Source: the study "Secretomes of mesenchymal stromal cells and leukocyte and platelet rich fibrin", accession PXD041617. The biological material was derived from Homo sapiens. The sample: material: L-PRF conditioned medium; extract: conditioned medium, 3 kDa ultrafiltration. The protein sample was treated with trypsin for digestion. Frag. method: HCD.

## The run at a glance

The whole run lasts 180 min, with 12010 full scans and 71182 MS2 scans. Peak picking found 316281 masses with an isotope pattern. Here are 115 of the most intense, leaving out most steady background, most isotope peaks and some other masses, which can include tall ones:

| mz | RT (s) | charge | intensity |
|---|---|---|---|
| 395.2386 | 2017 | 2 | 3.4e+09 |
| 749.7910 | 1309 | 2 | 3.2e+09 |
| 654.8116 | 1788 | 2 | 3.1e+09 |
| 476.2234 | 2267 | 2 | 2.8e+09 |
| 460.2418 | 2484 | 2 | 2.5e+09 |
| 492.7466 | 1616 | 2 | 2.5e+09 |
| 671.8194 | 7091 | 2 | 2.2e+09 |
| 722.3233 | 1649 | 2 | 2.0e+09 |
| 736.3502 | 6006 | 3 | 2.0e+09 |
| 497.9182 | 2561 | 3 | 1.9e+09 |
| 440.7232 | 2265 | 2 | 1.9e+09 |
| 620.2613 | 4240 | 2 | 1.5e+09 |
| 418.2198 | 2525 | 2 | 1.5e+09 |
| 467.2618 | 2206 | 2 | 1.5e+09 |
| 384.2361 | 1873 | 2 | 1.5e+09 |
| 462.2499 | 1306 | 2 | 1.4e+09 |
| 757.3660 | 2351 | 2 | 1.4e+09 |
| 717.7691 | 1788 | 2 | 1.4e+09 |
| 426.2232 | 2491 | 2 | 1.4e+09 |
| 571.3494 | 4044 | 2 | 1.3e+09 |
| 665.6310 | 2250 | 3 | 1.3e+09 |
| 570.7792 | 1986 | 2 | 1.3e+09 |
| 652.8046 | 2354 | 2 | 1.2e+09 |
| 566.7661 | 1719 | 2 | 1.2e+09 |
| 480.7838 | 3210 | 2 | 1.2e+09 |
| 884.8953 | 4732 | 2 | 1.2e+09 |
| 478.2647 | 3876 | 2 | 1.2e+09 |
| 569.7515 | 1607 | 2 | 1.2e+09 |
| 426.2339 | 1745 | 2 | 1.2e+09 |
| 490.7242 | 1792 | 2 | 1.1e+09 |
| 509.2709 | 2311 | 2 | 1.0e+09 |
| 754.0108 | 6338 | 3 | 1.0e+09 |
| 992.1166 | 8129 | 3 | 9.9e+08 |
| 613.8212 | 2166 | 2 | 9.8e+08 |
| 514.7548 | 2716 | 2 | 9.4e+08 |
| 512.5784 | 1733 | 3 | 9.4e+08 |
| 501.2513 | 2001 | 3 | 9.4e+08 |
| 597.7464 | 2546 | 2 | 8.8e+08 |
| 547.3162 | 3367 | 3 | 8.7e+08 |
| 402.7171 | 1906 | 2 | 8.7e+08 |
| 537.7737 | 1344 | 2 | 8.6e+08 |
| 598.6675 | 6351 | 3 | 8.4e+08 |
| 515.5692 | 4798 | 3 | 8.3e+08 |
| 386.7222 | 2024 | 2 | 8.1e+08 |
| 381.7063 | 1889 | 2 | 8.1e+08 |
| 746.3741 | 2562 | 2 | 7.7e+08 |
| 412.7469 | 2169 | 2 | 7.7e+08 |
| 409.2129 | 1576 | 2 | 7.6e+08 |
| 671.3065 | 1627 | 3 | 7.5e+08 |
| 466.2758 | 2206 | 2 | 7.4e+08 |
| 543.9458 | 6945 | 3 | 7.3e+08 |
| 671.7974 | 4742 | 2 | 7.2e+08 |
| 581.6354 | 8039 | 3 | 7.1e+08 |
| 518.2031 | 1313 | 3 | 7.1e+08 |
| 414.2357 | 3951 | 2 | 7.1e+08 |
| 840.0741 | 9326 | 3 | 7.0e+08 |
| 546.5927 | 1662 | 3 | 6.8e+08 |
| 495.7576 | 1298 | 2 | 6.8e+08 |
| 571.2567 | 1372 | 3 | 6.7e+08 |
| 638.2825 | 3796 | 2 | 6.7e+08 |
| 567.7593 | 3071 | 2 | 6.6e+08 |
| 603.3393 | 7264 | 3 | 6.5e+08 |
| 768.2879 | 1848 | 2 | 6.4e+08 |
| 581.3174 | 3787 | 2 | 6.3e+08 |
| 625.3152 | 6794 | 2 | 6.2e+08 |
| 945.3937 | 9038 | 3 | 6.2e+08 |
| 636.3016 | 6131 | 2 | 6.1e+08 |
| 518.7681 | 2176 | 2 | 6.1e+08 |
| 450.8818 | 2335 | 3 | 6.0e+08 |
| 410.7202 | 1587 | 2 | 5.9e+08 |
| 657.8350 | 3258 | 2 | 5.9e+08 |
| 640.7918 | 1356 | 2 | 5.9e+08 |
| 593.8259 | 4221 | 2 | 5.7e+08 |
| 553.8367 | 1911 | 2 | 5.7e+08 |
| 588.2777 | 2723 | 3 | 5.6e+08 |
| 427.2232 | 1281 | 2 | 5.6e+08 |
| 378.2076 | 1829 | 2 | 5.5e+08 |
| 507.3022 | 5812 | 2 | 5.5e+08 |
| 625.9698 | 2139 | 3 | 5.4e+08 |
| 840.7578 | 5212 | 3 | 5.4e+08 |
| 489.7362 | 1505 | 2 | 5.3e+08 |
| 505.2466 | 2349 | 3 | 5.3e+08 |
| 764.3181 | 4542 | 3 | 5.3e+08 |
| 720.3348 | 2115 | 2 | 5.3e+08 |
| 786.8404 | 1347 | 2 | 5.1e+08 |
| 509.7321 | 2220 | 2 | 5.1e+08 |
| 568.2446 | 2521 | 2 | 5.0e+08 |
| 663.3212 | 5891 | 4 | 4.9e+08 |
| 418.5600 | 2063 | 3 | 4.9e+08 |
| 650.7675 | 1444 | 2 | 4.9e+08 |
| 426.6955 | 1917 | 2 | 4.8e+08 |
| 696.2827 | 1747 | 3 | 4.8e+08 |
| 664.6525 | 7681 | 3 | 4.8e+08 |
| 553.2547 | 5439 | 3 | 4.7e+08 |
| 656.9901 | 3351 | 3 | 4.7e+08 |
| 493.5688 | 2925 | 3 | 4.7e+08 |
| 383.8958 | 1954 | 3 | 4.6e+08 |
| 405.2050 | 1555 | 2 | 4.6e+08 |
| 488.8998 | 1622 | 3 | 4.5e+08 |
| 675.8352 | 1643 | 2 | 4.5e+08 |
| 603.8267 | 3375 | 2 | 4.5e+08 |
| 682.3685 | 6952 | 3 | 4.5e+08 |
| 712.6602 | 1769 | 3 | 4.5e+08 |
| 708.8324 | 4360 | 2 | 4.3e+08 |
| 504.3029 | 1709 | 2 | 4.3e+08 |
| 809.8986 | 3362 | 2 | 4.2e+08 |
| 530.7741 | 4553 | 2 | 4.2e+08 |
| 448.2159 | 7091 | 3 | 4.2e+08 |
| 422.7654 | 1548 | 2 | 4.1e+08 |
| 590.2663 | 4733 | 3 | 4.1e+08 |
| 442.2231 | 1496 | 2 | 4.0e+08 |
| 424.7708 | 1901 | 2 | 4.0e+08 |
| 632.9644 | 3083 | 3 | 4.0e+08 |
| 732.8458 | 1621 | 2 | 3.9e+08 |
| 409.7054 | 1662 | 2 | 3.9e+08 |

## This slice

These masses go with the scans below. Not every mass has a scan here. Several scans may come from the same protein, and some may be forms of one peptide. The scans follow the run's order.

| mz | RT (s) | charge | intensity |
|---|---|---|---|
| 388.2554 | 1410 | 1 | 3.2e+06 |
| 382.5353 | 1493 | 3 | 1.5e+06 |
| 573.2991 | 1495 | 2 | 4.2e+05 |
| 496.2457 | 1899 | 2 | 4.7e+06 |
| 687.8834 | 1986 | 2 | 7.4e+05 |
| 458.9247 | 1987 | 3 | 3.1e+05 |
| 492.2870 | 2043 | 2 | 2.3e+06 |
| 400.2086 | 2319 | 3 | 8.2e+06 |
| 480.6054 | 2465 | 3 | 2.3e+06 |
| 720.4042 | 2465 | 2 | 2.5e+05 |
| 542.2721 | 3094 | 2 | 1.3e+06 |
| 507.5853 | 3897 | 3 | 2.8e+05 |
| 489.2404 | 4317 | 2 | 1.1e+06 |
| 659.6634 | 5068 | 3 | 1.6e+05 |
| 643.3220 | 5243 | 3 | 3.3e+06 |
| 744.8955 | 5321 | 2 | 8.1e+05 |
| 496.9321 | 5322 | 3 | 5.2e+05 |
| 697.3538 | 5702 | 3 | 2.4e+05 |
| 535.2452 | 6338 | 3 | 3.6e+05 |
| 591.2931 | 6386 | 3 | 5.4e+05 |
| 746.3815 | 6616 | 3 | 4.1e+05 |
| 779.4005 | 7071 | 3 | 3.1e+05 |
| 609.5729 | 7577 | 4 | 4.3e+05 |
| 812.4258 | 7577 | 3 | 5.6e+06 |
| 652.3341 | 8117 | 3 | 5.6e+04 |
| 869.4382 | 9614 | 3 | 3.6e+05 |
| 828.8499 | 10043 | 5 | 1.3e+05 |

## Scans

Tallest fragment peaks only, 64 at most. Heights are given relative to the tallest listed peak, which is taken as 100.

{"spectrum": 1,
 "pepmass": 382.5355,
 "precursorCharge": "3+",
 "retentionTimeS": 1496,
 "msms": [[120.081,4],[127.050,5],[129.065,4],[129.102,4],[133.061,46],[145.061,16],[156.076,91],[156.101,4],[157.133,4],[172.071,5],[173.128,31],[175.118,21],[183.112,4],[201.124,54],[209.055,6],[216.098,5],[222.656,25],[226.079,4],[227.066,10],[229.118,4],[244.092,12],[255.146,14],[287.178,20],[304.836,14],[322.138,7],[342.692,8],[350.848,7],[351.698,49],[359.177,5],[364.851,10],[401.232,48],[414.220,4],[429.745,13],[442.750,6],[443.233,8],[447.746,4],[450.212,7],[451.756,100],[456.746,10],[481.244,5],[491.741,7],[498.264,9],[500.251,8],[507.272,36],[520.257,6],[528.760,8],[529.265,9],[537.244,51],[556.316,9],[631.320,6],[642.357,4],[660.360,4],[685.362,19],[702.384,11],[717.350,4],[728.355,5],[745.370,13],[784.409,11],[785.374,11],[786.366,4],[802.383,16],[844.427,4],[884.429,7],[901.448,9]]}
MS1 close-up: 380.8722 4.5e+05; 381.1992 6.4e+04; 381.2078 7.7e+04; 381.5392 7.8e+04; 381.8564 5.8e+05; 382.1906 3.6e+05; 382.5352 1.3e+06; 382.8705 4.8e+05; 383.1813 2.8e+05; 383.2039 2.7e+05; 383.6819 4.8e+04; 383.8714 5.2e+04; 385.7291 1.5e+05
Matched peaks:
175.118	y(1)
216.098	a(2)
222.656	y(3)(2+)
226.079	b(2)-H2O
227.066	b(2)-NH3
244.092	b(2)
287.178	y(4)(2+)
342.692	y(5)-H2O(2+)
351.698	y(5)(2+)
401.232	y(6)(2+)
442.750	y(7)-H2O(2+)
451.756	y(7)(2+)
507.272	y(8)-NH3(2+)
556.316	y(4)-NH3
685.362	y(5)-NH3
702.384	y(5)
Possible identities: {"DQTVEELRR": "near certain, 99%"}
From: Apolipoprotein A-IV (APOA4, P06727)

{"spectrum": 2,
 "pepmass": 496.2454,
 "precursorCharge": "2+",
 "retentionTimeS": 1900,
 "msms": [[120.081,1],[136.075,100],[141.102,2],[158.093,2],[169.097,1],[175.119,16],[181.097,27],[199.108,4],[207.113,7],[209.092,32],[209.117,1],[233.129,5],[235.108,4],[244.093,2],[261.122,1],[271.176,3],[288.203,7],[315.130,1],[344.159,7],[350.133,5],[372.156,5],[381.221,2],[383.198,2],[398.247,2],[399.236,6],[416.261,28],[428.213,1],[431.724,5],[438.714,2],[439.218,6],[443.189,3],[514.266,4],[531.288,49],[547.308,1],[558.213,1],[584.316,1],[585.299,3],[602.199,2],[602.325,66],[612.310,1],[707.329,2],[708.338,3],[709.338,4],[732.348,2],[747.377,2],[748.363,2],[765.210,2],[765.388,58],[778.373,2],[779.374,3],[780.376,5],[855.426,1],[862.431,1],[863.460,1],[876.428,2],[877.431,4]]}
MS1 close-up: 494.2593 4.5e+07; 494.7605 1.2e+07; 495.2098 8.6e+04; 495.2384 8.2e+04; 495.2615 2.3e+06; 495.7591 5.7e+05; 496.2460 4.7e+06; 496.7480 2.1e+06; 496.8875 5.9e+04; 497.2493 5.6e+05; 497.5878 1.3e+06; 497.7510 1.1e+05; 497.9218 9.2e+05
Matched peaks:
136.075	immonium Y
158.093	y(1)-NH3
175.119	y(1)
199.108	a(2)
207.113	internal YA-CO
209.092	b(2)-H2O
233.129	internal PY-CO
235.108	internal YA
244.093	internal DQ
261.122	internal PY
271.176	y(2)-NH3
288.203	y(2)
315.130	internal ADQ
350.133	internal YAD
372.156	b(3)-H2O
383.198	y(6)(2+)
398.247	y(3)-H2O
399.236	y(3)-NH3
416.261	y(3)
428.213	internal ADQL
431.724	y(7)(2+)
443.189	b(4)-H2O
514.266	y(4)-NH3
531.288	y(4)
584.316	y(5)-H2O
585.299	y(5)-NH3
602.325	y(5)
747.377	y(6)-H2O
748.363	y(6)-NH3
765.388	y(6)
Possible identities: {"EPYADQLR": "near certain, 99%"}
From: Apolipoprotein A-IV (APOA4, P06727)

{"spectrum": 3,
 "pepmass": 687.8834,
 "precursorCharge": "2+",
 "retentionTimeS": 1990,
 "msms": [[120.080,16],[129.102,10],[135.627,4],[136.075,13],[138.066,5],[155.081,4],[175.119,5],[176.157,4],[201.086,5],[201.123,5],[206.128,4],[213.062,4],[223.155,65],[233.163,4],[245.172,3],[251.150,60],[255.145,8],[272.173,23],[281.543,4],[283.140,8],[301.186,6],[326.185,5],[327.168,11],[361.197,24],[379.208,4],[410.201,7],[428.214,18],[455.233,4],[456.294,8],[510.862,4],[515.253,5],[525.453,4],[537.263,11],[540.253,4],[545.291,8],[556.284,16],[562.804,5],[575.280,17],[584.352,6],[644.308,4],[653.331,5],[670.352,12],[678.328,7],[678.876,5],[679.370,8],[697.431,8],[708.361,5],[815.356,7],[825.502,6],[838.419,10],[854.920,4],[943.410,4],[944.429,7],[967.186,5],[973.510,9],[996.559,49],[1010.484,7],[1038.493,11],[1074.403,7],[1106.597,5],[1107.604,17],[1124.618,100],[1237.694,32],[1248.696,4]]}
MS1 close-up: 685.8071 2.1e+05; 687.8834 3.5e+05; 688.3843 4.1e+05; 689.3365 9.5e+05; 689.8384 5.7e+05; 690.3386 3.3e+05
Matched peaks:
175.119	y(1)
223.155	a(2)
251.150	b(2)
255.145	y(2)-NH3
272.173	y(2)
361.197	b(3)-H2O
379.208	b(3)
456.294	y(4)
562.804	y(10)(2+)
584.352	y(5)
678.328	b(6)
678.876	precursor-H2O(2+)
679.370	precursor-NH3(2+)
697.431	y(6)
825.502	y(7)
996.559	y(9)
1107.604	y(10)-NH3
1124.618	y(10)
1237.694	y(11)
Possible identities: {"HLQGNQLQALPR": "near certain, 99%"}
From: Carboxypeptidase N subunit 2 (CPN2, P22792)

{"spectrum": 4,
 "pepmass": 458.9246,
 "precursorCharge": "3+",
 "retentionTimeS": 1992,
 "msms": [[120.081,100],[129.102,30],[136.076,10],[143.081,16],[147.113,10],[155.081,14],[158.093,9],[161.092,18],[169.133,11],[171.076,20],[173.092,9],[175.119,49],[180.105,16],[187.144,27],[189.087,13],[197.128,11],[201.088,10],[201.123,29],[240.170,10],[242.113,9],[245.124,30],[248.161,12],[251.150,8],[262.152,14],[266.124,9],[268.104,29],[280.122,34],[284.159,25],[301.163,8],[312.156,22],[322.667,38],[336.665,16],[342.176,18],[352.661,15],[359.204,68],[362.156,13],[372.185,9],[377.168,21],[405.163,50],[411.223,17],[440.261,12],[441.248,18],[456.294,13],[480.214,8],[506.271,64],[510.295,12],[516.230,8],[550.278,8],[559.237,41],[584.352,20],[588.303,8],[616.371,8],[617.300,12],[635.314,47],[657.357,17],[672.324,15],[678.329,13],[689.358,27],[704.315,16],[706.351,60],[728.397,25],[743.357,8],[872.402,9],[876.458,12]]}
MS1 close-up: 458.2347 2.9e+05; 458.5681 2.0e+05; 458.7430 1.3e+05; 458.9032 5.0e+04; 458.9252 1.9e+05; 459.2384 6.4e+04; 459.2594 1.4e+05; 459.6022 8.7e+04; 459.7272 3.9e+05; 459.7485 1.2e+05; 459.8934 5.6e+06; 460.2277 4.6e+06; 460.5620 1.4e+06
Same neutral mass as scan 3, at another charge and at about the same time. The peaks in common include scan 3's b(2), b(6), y(1), y(4) and y(5).
Matched peaks:
158.093	y(1)-NH3
175.119	y(1)
251.150	b(2)
456.294	y(4)
550.278	b(5)
584.352	y(5)
678.329	b(6)
Possible identities: {"HLQGNQLQALPR": "likely, 75%", "anything else": "long shot, 25%"}
From: Carboxypeptidase N subunit 2 (CPN2, P22792), if the peptide is right

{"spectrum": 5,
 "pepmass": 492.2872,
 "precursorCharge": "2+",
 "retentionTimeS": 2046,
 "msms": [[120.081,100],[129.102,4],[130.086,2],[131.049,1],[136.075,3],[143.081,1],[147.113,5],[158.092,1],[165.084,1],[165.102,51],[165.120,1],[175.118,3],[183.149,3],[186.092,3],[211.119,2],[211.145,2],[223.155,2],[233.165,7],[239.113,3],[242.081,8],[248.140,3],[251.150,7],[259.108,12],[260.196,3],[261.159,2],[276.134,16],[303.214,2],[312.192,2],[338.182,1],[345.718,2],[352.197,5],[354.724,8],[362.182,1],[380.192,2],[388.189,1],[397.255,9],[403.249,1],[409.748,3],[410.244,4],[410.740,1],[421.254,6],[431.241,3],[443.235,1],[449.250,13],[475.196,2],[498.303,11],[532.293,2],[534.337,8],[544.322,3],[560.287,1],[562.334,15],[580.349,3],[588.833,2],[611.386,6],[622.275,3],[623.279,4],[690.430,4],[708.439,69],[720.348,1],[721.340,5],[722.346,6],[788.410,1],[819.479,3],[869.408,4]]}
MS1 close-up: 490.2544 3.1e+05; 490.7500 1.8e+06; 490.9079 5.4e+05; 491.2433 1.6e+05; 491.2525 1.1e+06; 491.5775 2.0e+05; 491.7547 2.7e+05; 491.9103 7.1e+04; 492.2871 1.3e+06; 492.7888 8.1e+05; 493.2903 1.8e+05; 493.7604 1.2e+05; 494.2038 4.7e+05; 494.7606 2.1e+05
Matched peaks:
120.081	immonium F
129.102	y(1)-H2O
130.086	y(1)-NH3
147.113	y(1)
183.149	internal PL-CO
211.119	internal TH-CO
211.145	internal PL
223.155	internal HL-CO
239.113	internal TH
248.140	a(2)
251.150	internal HL
259.108	b(2)-NH3
260.196	y(2)
276.134	b(2)
312.192	internal PLT
345.718	y(6)-H2O(2+)
352.197	internal LTH
354.724	y(6)(2+)
397.255	y(3)
409.748	y(7)-H2O(2+)
449.250	internal PLTH
498.303	y(4)
562.334	internal PLTHL
611.386	y(5)
690.430	y(6)-H2O
708.439	y(6)
Possible identities: {"FQPLTHLK": "near certain, 99%"}
From: Carboxypeptidase N subunit 2 (CPN2, P22792)

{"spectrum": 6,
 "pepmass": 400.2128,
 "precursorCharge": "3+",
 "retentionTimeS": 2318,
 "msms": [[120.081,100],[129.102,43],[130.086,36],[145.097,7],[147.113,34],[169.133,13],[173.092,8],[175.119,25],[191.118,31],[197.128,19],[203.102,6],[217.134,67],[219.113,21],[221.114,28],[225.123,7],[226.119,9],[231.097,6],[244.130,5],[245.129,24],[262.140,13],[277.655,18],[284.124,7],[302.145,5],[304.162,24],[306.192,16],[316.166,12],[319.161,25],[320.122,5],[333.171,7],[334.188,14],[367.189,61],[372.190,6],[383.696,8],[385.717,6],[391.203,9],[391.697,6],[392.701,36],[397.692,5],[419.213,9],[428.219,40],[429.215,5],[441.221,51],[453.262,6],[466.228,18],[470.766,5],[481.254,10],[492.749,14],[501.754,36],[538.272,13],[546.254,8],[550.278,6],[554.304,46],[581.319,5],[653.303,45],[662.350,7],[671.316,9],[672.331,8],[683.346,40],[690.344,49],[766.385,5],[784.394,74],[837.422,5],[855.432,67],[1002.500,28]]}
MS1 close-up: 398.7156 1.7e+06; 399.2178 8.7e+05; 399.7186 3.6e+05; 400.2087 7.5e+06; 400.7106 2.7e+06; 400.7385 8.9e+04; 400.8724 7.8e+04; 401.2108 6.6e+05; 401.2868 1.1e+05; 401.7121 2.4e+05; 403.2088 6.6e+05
Matched peaks:
120.081	immonium F
145.097	internal AT-CO
169.133	a(2)
173.092	internal AT
175.119	y(1)
191.118	internal FA-CO
197.128	b(2)
203.102	internal TE-CO
217.134	internal PF-CO
219.113	internal FA
221.114	y(3)(2+)
231.097	internal TE
245.129	internal PF
277.655	y(4)(2+)
304.162	y(2)
316.166	internal PFA
333.171	y(5)-H2O(2+)
367.189	y(9)(3+)
383.696	y(6)-H2O(2+)
392.701	y(6)(2+)
419.213	y(7)-H2O(2+)
428.219	y(7)(2+)
441.221	y(3)
492.749	y(8)-H2O(2+)
501.754	y(8)(2+)
546.254	internal PFATE
550.278	y(9)(2+)
554.304	y(4)
683.346	y(5)
766.385	y(6)-H2O
784.394	y(6)
837.422	y(7)-H2O
855.432	y(7)
1002.500	y(8)
Possible identities: {"VPFATELHER": "near certain, 99%"}
From: Apolipoprotein A-IV (APOA4, P06727)

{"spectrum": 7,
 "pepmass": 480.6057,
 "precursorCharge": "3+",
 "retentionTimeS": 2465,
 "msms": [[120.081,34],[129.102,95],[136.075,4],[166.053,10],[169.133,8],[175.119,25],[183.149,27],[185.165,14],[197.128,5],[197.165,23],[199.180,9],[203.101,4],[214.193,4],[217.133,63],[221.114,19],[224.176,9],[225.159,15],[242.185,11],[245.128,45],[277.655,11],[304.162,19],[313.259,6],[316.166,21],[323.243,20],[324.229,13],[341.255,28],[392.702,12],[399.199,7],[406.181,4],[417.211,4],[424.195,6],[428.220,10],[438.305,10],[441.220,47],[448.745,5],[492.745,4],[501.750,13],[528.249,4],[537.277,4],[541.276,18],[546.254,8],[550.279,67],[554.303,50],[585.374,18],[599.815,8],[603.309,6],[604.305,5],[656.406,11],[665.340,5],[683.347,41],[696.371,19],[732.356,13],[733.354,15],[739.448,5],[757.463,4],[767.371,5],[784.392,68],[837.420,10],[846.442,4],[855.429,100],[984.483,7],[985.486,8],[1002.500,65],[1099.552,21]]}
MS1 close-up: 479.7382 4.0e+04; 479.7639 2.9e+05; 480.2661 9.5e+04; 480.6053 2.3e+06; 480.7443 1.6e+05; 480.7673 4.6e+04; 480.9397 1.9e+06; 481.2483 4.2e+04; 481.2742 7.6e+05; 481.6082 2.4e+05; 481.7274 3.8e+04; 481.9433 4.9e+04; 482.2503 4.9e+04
Against scan 6, this peptide measures about 241.18 Da heavier. The peaks in common include scan 6's y(5), y(6), y(6)(2+), y(7), y(7)(2+), y(8), y(8)(2+) and y(9)(2+). Shifted by that mass: scan 6's b(2) to 438.305 (b(4) here).
Matched peaks:
120.081	immonium F
169.133	internal VP-CO
175.119	y(1)
197.128	internal VP
214.193	a(2)
217.133	internal PF-CO
221.114	y(3)(2+)
224.176	b(2)-H2O
225.159	b(2)-NH3
242.185	b(2)
245.128	internal PF
277.655	y(4)(2+)
304.162	y(2)
313.259	a(3)
316.166	internal PFA
323.243	b(3)-H2O
324.229	b(3)-NH3
341.255	b(3)
392.702	y(6)(2+)
417.211	internal PFAT
424.195	y(3)-NH3
428.220	y(7)(2+)
438.305	b(4)
441.220	y(3)
492.745	y(8)-H2O(2+)
501.750	y(8)(2+)
537.277	y(4)-NH3
541.276	y(9)-H2O(2+)
546.254	internal PFATE
550.279	y(9)(2+)
554.303	y(4)
585.374	b(5)
599.815	y(10)(2+)
656.406	b(6)
665.340	y(5)-H2O
683.347	y(5)
739.448	b(7)-H2O
757.463	b(7)
767.371	y(6)-NH3
784.392	y(6)
837.420	y(7)-H2O
855.429	y(7)
984.483	y(8)-H2O
985.486	y(8)-H2O 13C
1002.500	y(8)
1099.552	y(9)
Possible identities: {"KLVPFATELHER": "near certain, 99%"}
From: Apolipoprotein A-IV (APOA4, P06727)

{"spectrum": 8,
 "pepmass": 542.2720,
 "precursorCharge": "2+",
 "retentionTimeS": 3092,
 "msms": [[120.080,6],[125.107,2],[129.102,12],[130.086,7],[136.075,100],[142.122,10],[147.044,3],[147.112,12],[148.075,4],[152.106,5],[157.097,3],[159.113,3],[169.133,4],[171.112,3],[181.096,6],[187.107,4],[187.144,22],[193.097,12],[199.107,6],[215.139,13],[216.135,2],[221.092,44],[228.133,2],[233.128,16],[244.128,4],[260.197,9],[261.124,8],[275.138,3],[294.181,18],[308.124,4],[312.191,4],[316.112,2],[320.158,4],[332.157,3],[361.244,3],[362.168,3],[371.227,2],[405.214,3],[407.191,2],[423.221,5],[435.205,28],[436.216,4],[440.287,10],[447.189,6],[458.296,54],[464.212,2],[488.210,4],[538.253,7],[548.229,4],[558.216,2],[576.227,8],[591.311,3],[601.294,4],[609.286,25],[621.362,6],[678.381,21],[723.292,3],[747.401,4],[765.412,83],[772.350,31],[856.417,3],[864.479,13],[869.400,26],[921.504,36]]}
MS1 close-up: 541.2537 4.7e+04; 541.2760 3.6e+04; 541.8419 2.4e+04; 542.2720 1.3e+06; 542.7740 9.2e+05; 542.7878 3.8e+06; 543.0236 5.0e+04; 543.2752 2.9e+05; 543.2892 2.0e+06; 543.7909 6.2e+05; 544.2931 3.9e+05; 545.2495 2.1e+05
Matched peaks:
120.080	immonium F
129.102	y(1)-H2O
130.086	y(1)-NH3
136.075	immonium Y
147.112	y(1)
187.144	a(2)
215.139	b(2)
294.181	y(2)
312.191	b(3)
316.112	internal ADE
332.157	internal PYA
362.168	internal TPY
405.214	y(3)-H2O
423.221	y(3)
435.205	y(7)(2+)
447.189	internal PYAD
538.253	y(4)
576.227	internal PYADE
609.286	y(5)
723.292	internal PYADEF
772.350	y(6)
869.400	y(7)
Possible identities: {"LTPYADEFK": "near certain, 98%"}
From: Apolipoprotein A-IV (APOA4, P06727)
Probable second peptide in the scan: YGVSGYPTLK (2+), giving b(2) 221.092, y(2) 260.197, b(3) 320.158, y(3) 361.244, b(4) 407.191, y(4) 458.296, b(5) 464.212, y(5) 621.362, y(6) 678.381, y(7) 765.412, y(8) 864.479, y(9) 921.504

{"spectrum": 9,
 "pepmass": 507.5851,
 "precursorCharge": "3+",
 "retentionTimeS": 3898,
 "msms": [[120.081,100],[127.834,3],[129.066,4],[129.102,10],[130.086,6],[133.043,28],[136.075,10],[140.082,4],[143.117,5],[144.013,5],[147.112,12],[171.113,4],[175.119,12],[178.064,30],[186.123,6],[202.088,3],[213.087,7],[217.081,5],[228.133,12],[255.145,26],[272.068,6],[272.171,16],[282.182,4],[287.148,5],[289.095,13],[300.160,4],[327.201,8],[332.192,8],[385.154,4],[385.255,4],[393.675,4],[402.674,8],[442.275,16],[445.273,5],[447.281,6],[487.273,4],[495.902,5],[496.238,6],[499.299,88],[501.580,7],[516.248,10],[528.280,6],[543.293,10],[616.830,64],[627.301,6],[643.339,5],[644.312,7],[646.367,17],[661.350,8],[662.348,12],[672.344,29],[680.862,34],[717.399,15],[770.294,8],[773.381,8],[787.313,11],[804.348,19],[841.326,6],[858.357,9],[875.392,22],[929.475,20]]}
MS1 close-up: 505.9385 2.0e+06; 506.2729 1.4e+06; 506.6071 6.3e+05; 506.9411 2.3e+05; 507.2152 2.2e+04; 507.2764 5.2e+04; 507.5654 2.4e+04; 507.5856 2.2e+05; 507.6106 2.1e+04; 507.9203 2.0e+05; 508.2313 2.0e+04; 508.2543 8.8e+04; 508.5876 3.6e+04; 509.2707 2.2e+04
Matched peaks:
120.081	immonium F
133.043	a(1)
143.117	internal GL-CO
171.113	internal GL
175.119	y(1)
213.087	internal PD
228.133	internal GGL
255.145	y(2)-NH3
272.068	b(2)-NH3
272.171	y(2)
289.095	b(2)
385.255	y(3)
393.675	b(6)-H2O(2+)
402.674	b(6)(2+)
442.275	y(4)
499.299	y(5)
501.580	precursor-H2O(3+)
543.293	y(10)(2+)
616.830	y(11)(2+)
646.367	y(6)
672.344	y(12)-NH3(2+)
680.862	y(12)(2+)
717.399	y(7)
787.313	b(6)-NH3
804.348	b(6)
858.357	b(7)-NH3
875.392	b(7)
929.475	y(9)
Possible identities: {"C(cam)QFRPDAFGGLPR": "near certain, 99%"}
From: Carboxypeptidase N subunit 2 (CPN2, P22792)

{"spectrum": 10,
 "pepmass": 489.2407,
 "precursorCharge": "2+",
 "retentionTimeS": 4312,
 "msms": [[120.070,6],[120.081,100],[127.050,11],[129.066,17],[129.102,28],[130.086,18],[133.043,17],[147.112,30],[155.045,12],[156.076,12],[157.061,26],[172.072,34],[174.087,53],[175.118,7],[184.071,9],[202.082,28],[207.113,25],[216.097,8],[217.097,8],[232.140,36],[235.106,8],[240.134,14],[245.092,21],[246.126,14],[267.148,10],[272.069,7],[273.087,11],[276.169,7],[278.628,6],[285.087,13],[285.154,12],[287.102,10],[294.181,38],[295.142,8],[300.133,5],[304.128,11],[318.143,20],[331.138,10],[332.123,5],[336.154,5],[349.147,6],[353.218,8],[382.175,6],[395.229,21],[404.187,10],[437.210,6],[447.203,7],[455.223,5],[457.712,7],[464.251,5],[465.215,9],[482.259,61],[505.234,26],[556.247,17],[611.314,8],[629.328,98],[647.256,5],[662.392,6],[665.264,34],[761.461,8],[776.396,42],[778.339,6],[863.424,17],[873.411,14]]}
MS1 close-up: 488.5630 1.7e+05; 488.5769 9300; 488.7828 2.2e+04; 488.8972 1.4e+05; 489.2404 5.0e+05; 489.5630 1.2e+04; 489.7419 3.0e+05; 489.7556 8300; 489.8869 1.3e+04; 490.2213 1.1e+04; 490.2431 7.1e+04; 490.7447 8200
Matched peaks:
120.081	immonium F
129.102	y(1)-H2O
130.086	y(1)-NH3
147.112	y(1)
174.087	a(2)
184.071	b(2)-H2O
202.082	b(2)
207.113	internal SF-CO
217.097	internal SF-H2O
235.106	internal SF
267.148	internal FF-CO
276.169	y(2)-H2O
294.181	y(2)
295.142	internal FF
318.143	internal FST-H2O
331.138	b(3)-H2O
332.123	b(3)-NH3
336.154	internal FST
349.147	b(3)
382.175	internal SFF
395.229	y(3)
464.251	y(4)-H2O
482.259	y(4)
611.314	y(5)-H2O
629.328	y(5)
776.396	y(6)
863.424	y(7)
Possible identities: {"NSFFSTFK": "near certain, 99%"}
From: Apolipoprotein A-IV (APOA4, P06727)

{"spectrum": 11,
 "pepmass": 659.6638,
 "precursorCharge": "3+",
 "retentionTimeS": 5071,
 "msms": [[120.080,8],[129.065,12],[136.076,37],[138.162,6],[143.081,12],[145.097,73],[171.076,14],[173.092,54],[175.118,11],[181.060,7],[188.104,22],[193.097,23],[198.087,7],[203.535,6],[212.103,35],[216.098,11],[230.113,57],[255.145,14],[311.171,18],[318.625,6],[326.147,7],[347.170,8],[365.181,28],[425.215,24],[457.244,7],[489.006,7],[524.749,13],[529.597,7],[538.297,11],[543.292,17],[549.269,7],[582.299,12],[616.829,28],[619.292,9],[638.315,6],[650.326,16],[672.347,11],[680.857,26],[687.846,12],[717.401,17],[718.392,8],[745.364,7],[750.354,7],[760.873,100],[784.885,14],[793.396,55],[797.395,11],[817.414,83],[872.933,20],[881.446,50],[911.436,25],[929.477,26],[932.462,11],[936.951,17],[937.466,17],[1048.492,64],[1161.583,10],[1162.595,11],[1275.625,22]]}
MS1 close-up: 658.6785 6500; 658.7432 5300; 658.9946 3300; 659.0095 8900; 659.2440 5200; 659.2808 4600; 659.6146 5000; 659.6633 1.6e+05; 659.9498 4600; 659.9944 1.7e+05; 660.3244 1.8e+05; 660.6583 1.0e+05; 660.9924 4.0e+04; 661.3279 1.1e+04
Against scan 9, the neutral mass is about 456.24 Da heavier. Recurring here: that scan's y(1), y(7), y(9), y(10)(2+), y(11)(2+) and y(12)(2+).
Matched peaks:
120.080	immonium F
175.118	y(1)
188.104	a(2)
198.087	b(2)-H2O
212.103	internal TQ-H2O
216.098	b(2)
230.113	internal TQ
255.145	y(2)-NH3
326.147	b(3)-H2O
457.244	b(4)
524.749	b(8)(2+)
543.292	y(10)(2+)
616.829	y(11)(2+)
672.347	y(12)-NH3(2+)
680.857	y(12)(2+)
717.401	y(7)
760.873	y(13)(2+)
817.414	y(14)(2+)
872.933	y(15)-NH3(2+)
881.446	y(15)(2+)
929.477	y(9)
1048.492	b(8)
Possible identities: {"NTQLC(cam)QFRPDAFGGLPR": "near certain, 99%"}
From: Carboxypeptidase N subunit 2 (CPN2, P22792)

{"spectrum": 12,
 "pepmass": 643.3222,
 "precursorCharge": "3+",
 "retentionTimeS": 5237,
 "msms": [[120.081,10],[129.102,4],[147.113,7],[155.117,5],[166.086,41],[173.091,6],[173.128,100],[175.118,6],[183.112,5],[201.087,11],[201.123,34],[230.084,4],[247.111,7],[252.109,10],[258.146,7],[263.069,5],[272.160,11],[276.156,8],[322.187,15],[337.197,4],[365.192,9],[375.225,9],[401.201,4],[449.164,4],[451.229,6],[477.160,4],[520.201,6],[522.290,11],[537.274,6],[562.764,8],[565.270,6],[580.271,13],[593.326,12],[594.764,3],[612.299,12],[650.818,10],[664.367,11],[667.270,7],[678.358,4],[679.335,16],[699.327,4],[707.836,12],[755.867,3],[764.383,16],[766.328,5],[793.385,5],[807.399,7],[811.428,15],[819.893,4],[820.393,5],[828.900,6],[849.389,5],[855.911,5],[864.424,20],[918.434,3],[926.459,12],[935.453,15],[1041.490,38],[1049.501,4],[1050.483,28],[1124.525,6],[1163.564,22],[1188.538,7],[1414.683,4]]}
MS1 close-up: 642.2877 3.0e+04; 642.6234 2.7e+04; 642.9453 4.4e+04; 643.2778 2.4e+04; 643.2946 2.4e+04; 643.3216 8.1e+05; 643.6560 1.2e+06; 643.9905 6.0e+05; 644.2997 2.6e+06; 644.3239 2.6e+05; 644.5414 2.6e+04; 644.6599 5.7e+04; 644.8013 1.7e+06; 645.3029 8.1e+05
Matched peaks:
120.081	immonium F
173.091	internal AE-CO
173.128	a(2)
175.118	y(1)
183.112	b(2)-H2O
201.087	internal AE
201.123	b(2)
252.109	internal GGH
272.160	b(3)
322.187	y(2)
365.192	internal LGGH
401.201	b(4)
451.229	y(3)
580.271	y(4)
650.818	y(10)(2+)
679.335	y(5)
699.327	y(12)-NH3(2+)
707.836	y(12)(2+)
755.867	y(13)-NH3(2+)
764.383	y(13)(2+)
807.399	y(6)
819.893	y(14)-H2O(2+)
820.393	y(14)-NH3(2+)
828.900	y(14)(2+)
855.911	y(15)-NH3(2+)
864.424	y(15)(2+)
918.434	y(7)-NH3
935.453	y(7)
1050.483	y(8)
1163.564	y(9)
1414.683	y(12)
Possible identities: {"SLAELGGHLDQQVEEFR": "near certain, 99%"}
From: Apolipoprotein A-IV (APOA4, P06727)

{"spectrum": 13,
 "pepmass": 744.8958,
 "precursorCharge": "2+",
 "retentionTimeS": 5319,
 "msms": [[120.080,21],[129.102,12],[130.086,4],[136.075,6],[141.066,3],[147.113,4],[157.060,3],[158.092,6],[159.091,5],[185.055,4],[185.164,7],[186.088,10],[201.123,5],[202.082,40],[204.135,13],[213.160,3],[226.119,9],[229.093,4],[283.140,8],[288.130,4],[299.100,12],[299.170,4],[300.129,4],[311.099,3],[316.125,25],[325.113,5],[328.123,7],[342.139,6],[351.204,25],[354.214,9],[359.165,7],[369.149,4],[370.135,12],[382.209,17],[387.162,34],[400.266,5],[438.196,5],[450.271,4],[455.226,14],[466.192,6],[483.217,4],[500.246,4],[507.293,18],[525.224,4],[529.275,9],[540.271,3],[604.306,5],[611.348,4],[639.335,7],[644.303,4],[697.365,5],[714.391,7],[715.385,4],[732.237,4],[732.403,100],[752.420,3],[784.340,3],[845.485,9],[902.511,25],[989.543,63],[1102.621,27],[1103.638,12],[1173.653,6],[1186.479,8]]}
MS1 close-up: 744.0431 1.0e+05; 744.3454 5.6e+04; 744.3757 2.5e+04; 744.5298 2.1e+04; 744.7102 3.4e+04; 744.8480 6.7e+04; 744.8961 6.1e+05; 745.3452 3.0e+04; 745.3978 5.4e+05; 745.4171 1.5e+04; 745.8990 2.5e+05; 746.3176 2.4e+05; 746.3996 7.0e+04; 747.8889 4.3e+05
Matched peaks:
120.080	immonium F
129.102	y(1)-H2O
130.086	y(1)-NH3
147.113	y(1)
158.092	internal NA-CO
185.055	b(2)-NH3
186.088	internal NA
201.123	internal LS
202.082	b(2)
204.135	y(2)
226.119	internal PQ
229.093	internal NN
283.140	internal PQG
288.130	a(3)
299.100	b(3)-NH3
299.170	internal NAL
300.129	internal NNA
316.125	b(3)
351.204	y(3)
359.165	a(4)
369.149	b(4)-H2O
370.135	b(4)-NH3
382.209	internal PQGV
387.162	b(4)
450.271	y(4)
483.217	b(5)-NH3
500.246	b(5)
507.293	y(5)
529.275	internal PQGVF
644.303	b(7)
715.385	y(7)-NH3
732.403	y(7)
845.485	y(8)
902.511	y(9)
989.543	y(10)
1102.621	y(11)
1173.653	y(12)
Possible identities: {"SNNALSGLPQGVFGK": "near certain, 99%"}
From: Carboxypeptidase N subunit 2 (CPN2, P22792)

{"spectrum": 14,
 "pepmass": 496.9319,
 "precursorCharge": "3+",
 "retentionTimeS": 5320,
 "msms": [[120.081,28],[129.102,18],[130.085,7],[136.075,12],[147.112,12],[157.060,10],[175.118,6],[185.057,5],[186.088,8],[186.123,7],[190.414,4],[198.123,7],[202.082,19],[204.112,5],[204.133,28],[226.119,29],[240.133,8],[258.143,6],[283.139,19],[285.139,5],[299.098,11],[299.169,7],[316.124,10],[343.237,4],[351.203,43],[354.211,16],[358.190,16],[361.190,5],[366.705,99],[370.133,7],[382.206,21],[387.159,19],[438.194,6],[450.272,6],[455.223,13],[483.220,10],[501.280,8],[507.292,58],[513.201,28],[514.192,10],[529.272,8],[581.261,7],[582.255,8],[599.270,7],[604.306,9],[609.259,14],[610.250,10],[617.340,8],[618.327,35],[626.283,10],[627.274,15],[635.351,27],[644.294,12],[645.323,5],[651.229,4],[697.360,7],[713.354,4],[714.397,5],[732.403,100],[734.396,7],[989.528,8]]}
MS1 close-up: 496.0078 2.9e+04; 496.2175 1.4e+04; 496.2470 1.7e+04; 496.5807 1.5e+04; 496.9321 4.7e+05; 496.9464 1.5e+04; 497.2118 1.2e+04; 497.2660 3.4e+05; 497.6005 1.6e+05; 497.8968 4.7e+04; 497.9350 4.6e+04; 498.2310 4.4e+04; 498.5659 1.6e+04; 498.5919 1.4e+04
Same neutral mass as scan 13, at another charge and at about the same time. Shared peaks include scan 13's b(7), y(1), y(2), y(3), y(4), y(5), y(7) and y(10).
Matched peaks:
120.081	immonium F
129.102	y(1)-H2O
130.085	y(1)-NH3
147.112	y(1)
185.057	b(2)-NH3
186.088	internal NA
186.123	y(2)-H2O
198.123	internal PQ-CO
202.082	b(2)
204.133	y(2)
226.119	internal PQ
240.133	internal LSG-H2O
258.143	internal LSG
283.139	internal PQG
299.098	b(3)-NH3
299.169	internal NAL
316.124	b(3)
351.203	y(3)
358.190	y(7)-NH3(2+)
366.705	y(7)(2+)
370.133	b(4)-NH3
382.206	internal PQGV
387.159	b(4)
450.272	y(4)
483.220	b(5)-NH3
507.292	y(5)
529.272	internal PQGVF
618.327	y(6)-NH3
626.283	b(7)-H2O
627.274	b(7)-NH3
635.351	y(6)
644.294	b(7)
732.403	y(7)
989.528	y(10)
Possible identities: {"SNNALSGLPQGVFGK": "near certain, 99%"}
From: Carboxypeptidase N subunit 2 (CPN2, P22792)

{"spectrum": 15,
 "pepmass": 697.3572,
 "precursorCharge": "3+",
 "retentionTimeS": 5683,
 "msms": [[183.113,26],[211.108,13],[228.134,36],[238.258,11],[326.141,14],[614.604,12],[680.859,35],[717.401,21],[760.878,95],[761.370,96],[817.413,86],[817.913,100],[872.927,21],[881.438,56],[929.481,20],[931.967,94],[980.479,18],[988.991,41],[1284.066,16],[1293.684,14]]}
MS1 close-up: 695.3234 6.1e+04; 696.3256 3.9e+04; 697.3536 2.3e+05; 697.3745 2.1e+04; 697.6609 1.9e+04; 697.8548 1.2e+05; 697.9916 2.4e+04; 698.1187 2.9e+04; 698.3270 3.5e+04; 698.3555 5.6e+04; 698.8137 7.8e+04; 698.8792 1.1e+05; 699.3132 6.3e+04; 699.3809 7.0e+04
Relative to scan 11, this peptide measures about 113.08 Da heavier. Recurring here: that scan's y(7), y(9), y(12)(2+), y(13)(2+), y(14)(2+) and y(15)(2+).
Matched peaks:
211.108	b(2)-NH3
228.134	b(2)
680.859	y(12)(2+)
717.401	y(7)
760.878	y(13)(2+)
817.413	y(14)(2+)
817.913	y(14)(2+) 13C
872.927	y(15)-NH3(2+)
881.438	y(15)(2+)
929.481	y(9)
931.967	y(16)(2+)
980.479	y(17)-NH3(2+)
988.991	y(17)(2+)
Possible identities: {"LNTQLC(cam)QFRPDAFGGLPR": "very likely, 90%"}
From: Carboxypeptidase N subunit 2 (CPN2, P22792)

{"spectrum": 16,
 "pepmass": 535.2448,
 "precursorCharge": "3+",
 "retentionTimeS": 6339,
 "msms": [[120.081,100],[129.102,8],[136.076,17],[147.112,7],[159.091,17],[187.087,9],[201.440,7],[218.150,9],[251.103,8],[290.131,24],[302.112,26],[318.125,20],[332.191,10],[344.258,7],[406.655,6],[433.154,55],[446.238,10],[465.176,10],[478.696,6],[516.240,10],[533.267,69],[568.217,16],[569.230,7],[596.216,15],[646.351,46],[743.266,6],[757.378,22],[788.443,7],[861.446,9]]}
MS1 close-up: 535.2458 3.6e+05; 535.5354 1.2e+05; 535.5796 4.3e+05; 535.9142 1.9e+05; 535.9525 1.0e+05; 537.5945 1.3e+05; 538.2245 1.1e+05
Matched peaks:
120.081	immonium F
129.102	y(1)-H2O
136.076	immonium Y
147.112	y(1)
159.091	immonium W
218.150	y(2)
290.131	a(2)
302.112	internal WD
318.125	b(2)
332.191	y(3)
433.154	b(3)
446.238	y(4)
465.176	internal WDY
516.240	y(5)-NH3
533.267	y(5)
596.216	b(4)
646.351	y(6)
757.378	y(7)-NH3
861.446	y(8)
Possible identities: {"MWDYFSQLSNNAK": "near certain, 99%"}
From: Apolipoprotein A-IV (APOA4, P06727)

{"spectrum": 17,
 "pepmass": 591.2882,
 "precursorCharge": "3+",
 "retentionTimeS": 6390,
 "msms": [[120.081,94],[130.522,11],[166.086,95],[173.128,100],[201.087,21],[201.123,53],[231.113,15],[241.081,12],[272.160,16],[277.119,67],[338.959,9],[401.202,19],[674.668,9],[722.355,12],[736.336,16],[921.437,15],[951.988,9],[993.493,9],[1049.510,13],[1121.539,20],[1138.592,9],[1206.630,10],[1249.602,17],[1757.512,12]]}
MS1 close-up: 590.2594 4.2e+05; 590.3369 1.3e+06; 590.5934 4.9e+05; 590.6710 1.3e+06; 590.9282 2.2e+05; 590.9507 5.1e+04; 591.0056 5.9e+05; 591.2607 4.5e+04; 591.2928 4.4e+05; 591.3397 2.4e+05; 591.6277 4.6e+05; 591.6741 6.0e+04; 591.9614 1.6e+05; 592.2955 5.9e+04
Against scan 12, the neutral mass is about 156.10 Da lighter. Shared peaks include scan 12's b(2), b(3) and b(4). Moved by the same mass: that scan's y(2) to 166.086 (y(1) here).
Matched peaks:
120.081	immonium F
166.086	y(1)
173.128	a(2)
201.087	internal AE
201.123	b(2)
272.160	b(3)
277.119	y(2)-H2O
401.202	b(4)
993.493	b(10)
1121.539	b(11)
1249.602	b(12)
Possible identities: {"SLAELGGHLDQQVEEF": "very likely, 90%"}
From: Apolipoprotein A-IV (APOA4, P06727)

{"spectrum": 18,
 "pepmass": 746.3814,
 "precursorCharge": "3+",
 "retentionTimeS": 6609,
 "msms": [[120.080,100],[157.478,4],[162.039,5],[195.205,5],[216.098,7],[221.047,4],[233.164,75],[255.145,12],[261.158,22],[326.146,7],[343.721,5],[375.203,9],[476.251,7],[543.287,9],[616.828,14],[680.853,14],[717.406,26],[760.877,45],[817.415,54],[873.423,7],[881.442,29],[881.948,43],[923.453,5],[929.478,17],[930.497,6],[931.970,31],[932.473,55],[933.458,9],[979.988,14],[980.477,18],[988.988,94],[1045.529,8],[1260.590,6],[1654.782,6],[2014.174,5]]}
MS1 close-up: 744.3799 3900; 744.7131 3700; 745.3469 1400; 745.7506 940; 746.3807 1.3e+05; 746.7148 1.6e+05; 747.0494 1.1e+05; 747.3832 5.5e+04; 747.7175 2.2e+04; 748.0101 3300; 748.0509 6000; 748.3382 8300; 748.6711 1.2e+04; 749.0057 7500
Against scan 15, the neutral mass is about 147.07 Da heavier. The peaks in common include that scan's y(9), y(12)(2+), y(14)(2+), y(15)(2+), y(16)(2+) and y(17)(2+). Moved by the same mass: scan 15's b(2) to 375.203 (b(3) here).
Matched peaks:
120.080	immonium F
216.098	internal NT
233.164	a(2)
255.145	y(2)-NH3
261.158	b(2)
375.203	b(3)
476.251	b(4)
543.287	y(10)(2+)
616.828	y(11)(2+)
680.853	y(12)(2+)
760.877	b(12)(2+)
817.415	y(14)(2+)
881.442	y(15)(2+)
881.948	y(15)(2+) 13C
923.453	y(16)-NH3(2+)
929.478	y(9)
931.970	y(16)(2+)
932.473	y(16)(2+) 13C
979.988	y(17)-H2O(2+)
980.477	y(17)-NH3(2+)
988.988	y(17)(2+)
1045.529	y(18)(2+)
Possible identities: {"FLNTQLC(cam)QFRPDAFGGLPR": "near certain, 99%"}
From: Carboxypeptidase N subunit 2 (CPN2, P22792)

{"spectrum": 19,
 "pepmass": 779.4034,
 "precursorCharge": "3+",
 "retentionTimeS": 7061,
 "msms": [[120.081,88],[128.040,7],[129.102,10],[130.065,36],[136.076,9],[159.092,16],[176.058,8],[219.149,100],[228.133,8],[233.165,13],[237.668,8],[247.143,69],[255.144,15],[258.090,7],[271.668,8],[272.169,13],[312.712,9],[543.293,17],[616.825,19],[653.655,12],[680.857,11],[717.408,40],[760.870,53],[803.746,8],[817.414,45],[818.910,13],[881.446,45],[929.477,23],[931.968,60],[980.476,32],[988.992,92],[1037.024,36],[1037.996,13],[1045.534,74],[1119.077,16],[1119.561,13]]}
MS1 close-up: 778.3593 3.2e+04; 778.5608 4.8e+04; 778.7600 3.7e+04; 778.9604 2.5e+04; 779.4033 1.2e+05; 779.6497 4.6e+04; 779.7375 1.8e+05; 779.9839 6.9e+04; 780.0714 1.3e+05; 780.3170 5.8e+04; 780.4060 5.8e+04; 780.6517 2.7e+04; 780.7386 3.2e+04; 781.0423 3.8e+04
Against scan 18, this peptide measures about 99.07 Da heavier. The peaks in common include that scan's y(10)(2+), y(11)(2+), y(12)(2+), y(14)(2+), y(15)(2+), y(16)(2+), y(17)(2+) and y(18)(2+).
Matched peaks:
120.081	immonium F
219.149	a(2)
228.133	internal LN
247.143	b(2)
255.144	y(2)-NH3
272.169	y(2)
543.293	y(10)(2+)
616.825	y(11)(2+)
680.857	y(12)(2+)
717.408	y(7)
760.870	y(13)(2+)
817.414	y(14)(2+)
881.446	y(15)(2+)
929.477	y(9)
931.968	y(16)(2+)
980.476	y(17)-NH3(2+)
988.992	y(17)(2+)
1037.024	y(18)-NH3(2+)
1045.534	y(18)(2+)
1119.077	y(19)(2+)
Possible identities: {"VFLNTQLC(cam)QFRPDAFGGLPR": "near certain, 99%"}
From: Carboxypeptidase N subunit 2 (CPN2, P22792)

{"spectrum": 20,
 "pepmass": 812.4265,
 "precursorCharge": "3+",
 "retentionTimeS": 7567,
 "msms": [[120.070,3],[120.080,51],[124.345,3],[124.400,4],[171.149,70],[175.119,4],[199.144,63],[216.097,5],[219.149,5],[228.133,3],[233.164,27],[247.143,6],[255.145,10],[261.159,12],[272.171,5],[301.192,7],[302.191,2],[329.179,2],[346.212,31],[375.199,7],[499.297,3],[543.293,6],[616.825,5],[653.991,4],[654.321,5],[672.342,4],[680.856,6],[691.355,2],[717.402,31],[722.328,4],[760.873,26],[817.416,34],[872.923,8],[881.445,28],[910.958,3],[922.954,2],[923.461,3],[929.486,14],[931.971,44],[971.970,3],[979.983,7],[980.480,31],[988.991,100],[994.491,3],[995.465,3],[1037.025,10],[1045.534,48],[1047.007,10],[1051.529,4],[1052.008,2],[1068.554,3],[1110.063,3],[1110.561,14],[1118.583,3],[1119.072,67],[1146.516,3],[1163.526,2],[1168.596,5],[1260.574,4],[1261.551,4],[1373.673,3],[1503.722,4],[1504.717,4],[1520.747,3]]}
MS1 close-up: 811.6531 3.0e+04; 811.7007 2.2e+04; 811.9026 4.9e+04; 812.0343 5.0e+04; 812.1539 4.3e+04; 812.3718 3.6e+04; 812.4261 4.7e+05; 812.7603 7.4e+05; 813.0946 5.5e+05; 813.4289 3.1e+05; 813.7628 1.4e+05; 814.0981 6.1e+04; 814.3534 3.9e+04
Compared with scan 19, this peptide measures about 99.07 Da heavier. Recurring here: that scan's y(12)(2+), y(13)(2+), y(14)(2+), y(15)(2+), y(16)(2+), y(17)(2+), y(18)(2+) and y(19)(2+). Moved by the same mass: scan 19's b(2) to 346.212 (b(3) here).
Matched peaks:
120.080	immonium F
171.149	a(2)
175.119	y(1)
199.144	b(2)
216.097	internal NT
219.149	internal VF-CO
228.133	internal LN
233.164	internal FL-CO
247.143	internal VF
255.145	y(2)-NH3
261.159	internal FL
272.171	y(2)
329.179	internal LNT
346.212	b(3)
375.199	internal FLN
499.297	y(5)
543.293	y(10)(2+)
616.825	y(11)(2+)
672.342	y(12)-NH3(2+)
680.856	y(12)(2+)
717.402	y(7)
760.873	y(13)(2+)
817.416	y(14)(2+)
872.923	y(15)-NH3(2+)
881.445	y(15)(2+)
922.954	y(16)-H2O(2+)
923.461	y(16)-NH3(2+)
929.486	y(9)
931.971	y(16)(2+)
979.983	y(17)-H2O(2+)
980.480	y(17)-NH3(2+)
988.991	y(17)(2+)
1037.025	y(18)-NH3(2+)
1045.534	y(18)(2+)
1068.554	y(10)-NH3
1110.063	y(19)-H2O(2+)
1110.561	y(19)-NH3(2+)
1119.072	y(19)(2+)
1168.596	y(20)(2+)
1503.722	y(13)-NH3
1504.717	y(13)-NH3 13C
1520.747	y(13)
Possible identities: {"VVFLNTQLC(cam)QFRPDAFGGLPR": "near certain, 99%"}
From: Carboxypeptidase N subunit 2 (CPN2, P22792)

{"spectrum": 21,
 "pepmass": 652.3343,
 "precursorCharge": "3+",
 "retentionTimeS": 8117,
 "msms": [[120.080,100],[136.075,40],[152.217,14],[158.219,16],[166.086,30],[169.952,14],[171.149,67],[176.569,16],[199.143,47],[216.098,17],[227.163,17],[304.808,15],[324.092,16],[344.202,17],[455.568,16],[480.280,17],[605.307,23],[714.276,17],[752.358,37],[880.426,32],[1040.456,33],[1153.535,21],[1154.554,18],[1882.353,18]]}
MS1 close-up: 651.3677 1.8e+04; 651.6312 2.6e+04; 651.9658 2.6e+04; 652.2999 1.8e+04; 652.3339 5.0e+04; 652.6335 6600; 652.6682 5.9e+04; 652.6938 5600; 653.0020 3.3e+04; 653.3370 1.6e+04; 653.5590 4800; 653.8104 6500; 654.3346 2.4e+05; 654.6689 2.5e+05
Matched peaks:
120.080	immonium F
166.086	y(1)
171.149	a(2)
199.143	b(2)
216.098	internal NT
605.307	y(5)
752.358	y(6)
880.426	y(7)
1040.456	y(8)
1153.535	y(9)
Possible identities: {"VVFLNTQLC(cam)QFRPDAF": "very likely, 90%"}
From: Carboxypeptidase N subunit 2 (CPN2, P22792)

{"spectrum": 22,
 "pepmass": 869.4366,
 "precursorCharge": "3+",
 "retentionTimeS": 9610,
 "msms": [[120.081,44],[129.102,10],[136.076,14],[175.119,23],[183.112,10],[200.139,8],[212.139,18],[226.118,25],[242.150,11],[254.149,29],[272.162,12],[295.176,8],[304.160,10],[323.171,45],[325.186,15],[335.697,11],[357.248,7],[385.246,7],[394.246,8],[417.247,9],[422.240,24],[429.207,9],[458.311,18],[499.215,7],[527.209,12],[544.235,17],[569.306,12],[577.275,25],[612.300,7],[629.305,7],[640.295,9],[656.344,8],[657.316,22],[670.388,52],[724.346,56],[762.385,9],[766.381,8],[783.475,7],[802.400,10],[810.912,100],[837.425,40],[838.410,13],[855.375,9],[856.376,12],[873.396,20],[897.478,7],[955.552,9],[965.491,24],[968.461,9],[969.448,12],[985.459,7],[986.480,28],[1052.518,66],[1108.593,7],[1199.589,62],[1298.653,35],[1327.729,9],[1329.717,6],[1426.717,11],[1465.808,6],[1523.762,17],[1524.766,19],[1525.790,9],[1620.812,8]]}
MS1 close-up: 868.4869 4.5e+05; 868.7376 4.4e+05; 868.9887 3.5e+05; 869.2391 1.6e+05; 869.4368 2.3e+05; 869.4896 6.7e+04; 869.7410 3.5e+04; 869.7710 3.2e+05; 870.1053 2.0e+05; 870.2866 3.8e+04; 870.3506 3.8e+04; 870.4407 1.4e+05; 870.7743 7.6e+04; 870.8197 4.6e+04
Matched peaks:
120.081	immonium F
175.119	y(1)
226.118	internal PQ
242.150	internal QL
304.160	y(2)
323.171	internal PPQ
325.186	internal PQV
417.247	y(3)
422.240	internal PPQV
429.207	internal SNNI
527.209	b(5)-NH3
544.235	b(5)
569.306	internal PPQVF
577.275	y(4)
640.295	b(6)-NH3
657.316	b(6)
724.346	y(5)
762.385	y(12)(2+)
802.400	y(13)-NH3(2+)
810.912	y(13)(2+)
837.425	y(6)
855.375	b(8)-H2O
856.376	b(8)-NH3
873.396	b(8)
965.491	y(7)
968.461	b(9)-H2O
969.448	b(9)-NH3
986.480	b(9)
1052.518	y(8)
1199.589	y(9)
1298.653	y(10)
1426.717	y(11)
1523.762	y(12)
1524.766	y(12) 13C
1620.812	y(13)
Possible identities: {"LDSNNISELPPQVFSQLFC(cam)LER": "near certain, 99%"}
From: Carboxypeptidase N subunit 2 (CPN2, P22792)

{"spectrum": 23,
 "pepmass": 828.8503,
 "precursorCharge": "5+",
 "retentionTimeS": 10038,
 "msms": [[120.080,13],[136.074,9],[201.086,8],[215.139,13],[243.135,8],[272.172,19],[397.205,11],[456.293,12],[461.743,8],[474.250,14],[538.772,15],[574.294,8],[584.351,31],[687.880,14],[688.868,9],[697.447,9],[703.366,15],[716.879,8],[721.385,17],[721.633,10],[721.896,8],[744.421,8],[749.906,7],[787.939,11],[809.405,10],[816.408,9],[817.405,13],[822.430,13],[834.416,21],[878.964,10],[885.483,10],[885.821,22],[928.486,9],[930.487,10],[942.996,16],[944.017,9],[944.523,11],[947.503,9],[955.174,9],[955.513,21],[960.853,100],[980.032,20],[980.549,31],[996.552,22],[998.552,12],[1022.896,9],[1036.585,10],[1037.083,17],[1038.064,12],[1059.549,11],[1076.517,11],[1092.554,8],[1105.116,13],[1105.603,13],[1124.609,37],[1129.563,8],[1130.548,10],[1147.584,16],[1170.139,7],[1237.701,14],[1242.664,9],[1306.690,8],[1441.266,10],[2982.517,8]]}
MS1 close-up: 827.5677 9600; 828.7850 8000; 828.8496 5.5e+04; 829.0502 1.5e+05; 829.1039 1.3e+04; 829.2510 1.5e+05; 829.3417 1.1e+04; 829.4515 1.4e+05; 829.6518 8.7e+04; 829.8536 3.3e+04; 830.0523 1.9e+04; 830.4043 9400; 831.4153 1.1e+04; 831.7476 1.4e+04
Compared with scan 3, this peptide measures about 2765.46 Da heavier. Shared peaks include that scan's y(2), y(4), y(5), y(6), y(9), y(10) and y(11).
Matched peaks:
120.080	immonium F
201.086	internal EA
215.139	b(2)
243.135	internal LE
272.172	y(2)
397.205	internal LPEG
456.293	y(4)
584.351	y(5)
687.880	y(12)(2+)
697.447	y(6)
703.366	b(6)
744.421	y(13)(2+)
787.939	y(14)(2+)
816.408	b(7)-H2O
817.405	b(7)-NH3
834.416	b(7)
885.483	y(24)(3+)
885.821	y(24)(3+) 13C
928.486	y(25)(3+)
930.487	b(8)-NH3
944.523	y(17)(2+)
947.503	b(8)
960.853	y(26)(3+)
980.032	y(18)(2+)
996.552	y(9)
998.552	y(27)(3+)
1036.585	y(19)(2+)
1037.083	y(19)(2+) 13C
1105.116	y(20)(2+)
1124.609	y(10)
1129.563	b(10)-H2O
1130.548	b(10)-NH3
1147.584	b(10)
1237.701	y(11)
1242.664	y(22)(2+)
Possible identities: {"LTLNFNMLEALPEGLFQHLAALESLHLQGNQLQALPR": "near certain, 99%"}
From: Carboxypeptidase N subunit 2 (CPN2, P22792)

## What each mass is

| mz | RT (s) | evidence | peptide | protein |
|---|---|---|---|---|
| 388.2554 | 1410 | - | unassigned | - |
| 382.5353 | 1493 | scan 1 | DQTVEELRR | APOA4 |
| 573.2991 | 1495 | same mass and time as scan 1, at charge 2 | DQTVEELRR | APOA4 |
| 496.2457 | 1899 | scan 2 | EPYADQLR | APOA4 |
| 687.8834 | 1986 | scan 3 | HLQGNQLQALPR | CPN2 |
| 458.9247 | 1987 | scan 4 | HLQGNQLQALPR (uncertain) | CPN2, if the peptide is right |
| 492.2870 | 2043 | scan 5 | FQPLTHLK | CPN2 |
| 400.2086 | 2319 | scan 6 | VPFATELHER | APOA4 |
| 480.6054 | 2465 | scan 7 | KLVPFATELHER | APOA4 |
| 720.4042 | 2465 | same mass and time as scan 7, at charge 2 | KLVPFATELHER | APOA4 |
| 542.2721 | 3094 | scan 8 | LTPYADEFK | APOA4 |
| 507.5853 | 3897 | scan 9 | C(cam)QFRPDAFGGLPR | CPN2 |
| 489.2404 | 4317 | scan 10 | NSFFSTFK | APOA4 |
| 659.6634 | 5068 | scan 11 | NTQLC(cam)QFRPDAFGGLPR | CPN2 |
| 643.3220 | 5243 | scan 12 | SLAELGGHLDQQVEEFR | APOA4 |
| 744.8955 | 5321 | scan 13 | SNNALSGLPQGVFGK | CPN2 |
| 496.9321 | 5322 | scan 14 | SNNALSGLPQGVFGK | CPN2 |
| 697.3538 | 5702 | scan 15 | LNTQLC(cam)QFRPDAFGGLPR | CPN2 |
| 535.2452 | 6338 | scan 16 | MWDYFSQLSNNAK | APOA4 |
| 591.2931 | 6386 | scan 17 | SLAELGGHLDQQVEEF | APOA4 |
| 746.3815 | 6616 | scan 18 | FLNTQLC(cam)QFRPDAFGGLPR | CPN2 |
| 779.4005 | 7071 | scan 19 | VFLNTQLC(cam)QFRPDAFGGLPR | CPN2 |
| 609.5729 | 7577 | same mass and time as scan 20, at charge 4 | VVFLNTQLC(cam)QFRPDAFGGLPR | CPN2 |
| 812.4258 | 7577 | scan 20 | VVFLNTQLC(cam)QFRPDAFGGLPR | CPN2 |
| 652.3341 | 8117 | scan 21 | VVFLNTQLC(cam)QFRPDAF | CPN2 |
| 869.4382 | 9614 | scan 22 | LDSNNISELPPQVFSQLFC(cam)LER | CPN2 |
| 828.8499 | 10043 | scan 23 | LTLNFNMLEALPEGLFQHLAALESLHLQGNQLQALPR | CPN2 |

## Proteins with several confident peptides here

- Scans 1, 2, 6, 7, 8, 10, 12, 16 and 17: 9 peptides of Apolipoprotein A-IV (APOA4, P06727). These scans cover residues 31-43, 79-90, 136-143, 201-209, 213-221, 288-304 and 352-359 of its 396 residues.
- Scans 3, 5, 9, 11, 13, 14, 15, 18, 19, 20, 21, 22 and 23: 12 peptides of Carboxypeptidase N subunit 2 (CPN2, P22792). These scans cover residues 78-98, 126-162, 165-172, 201-215 and 224-245 of its 545 residues. Scan 4 may belong here too.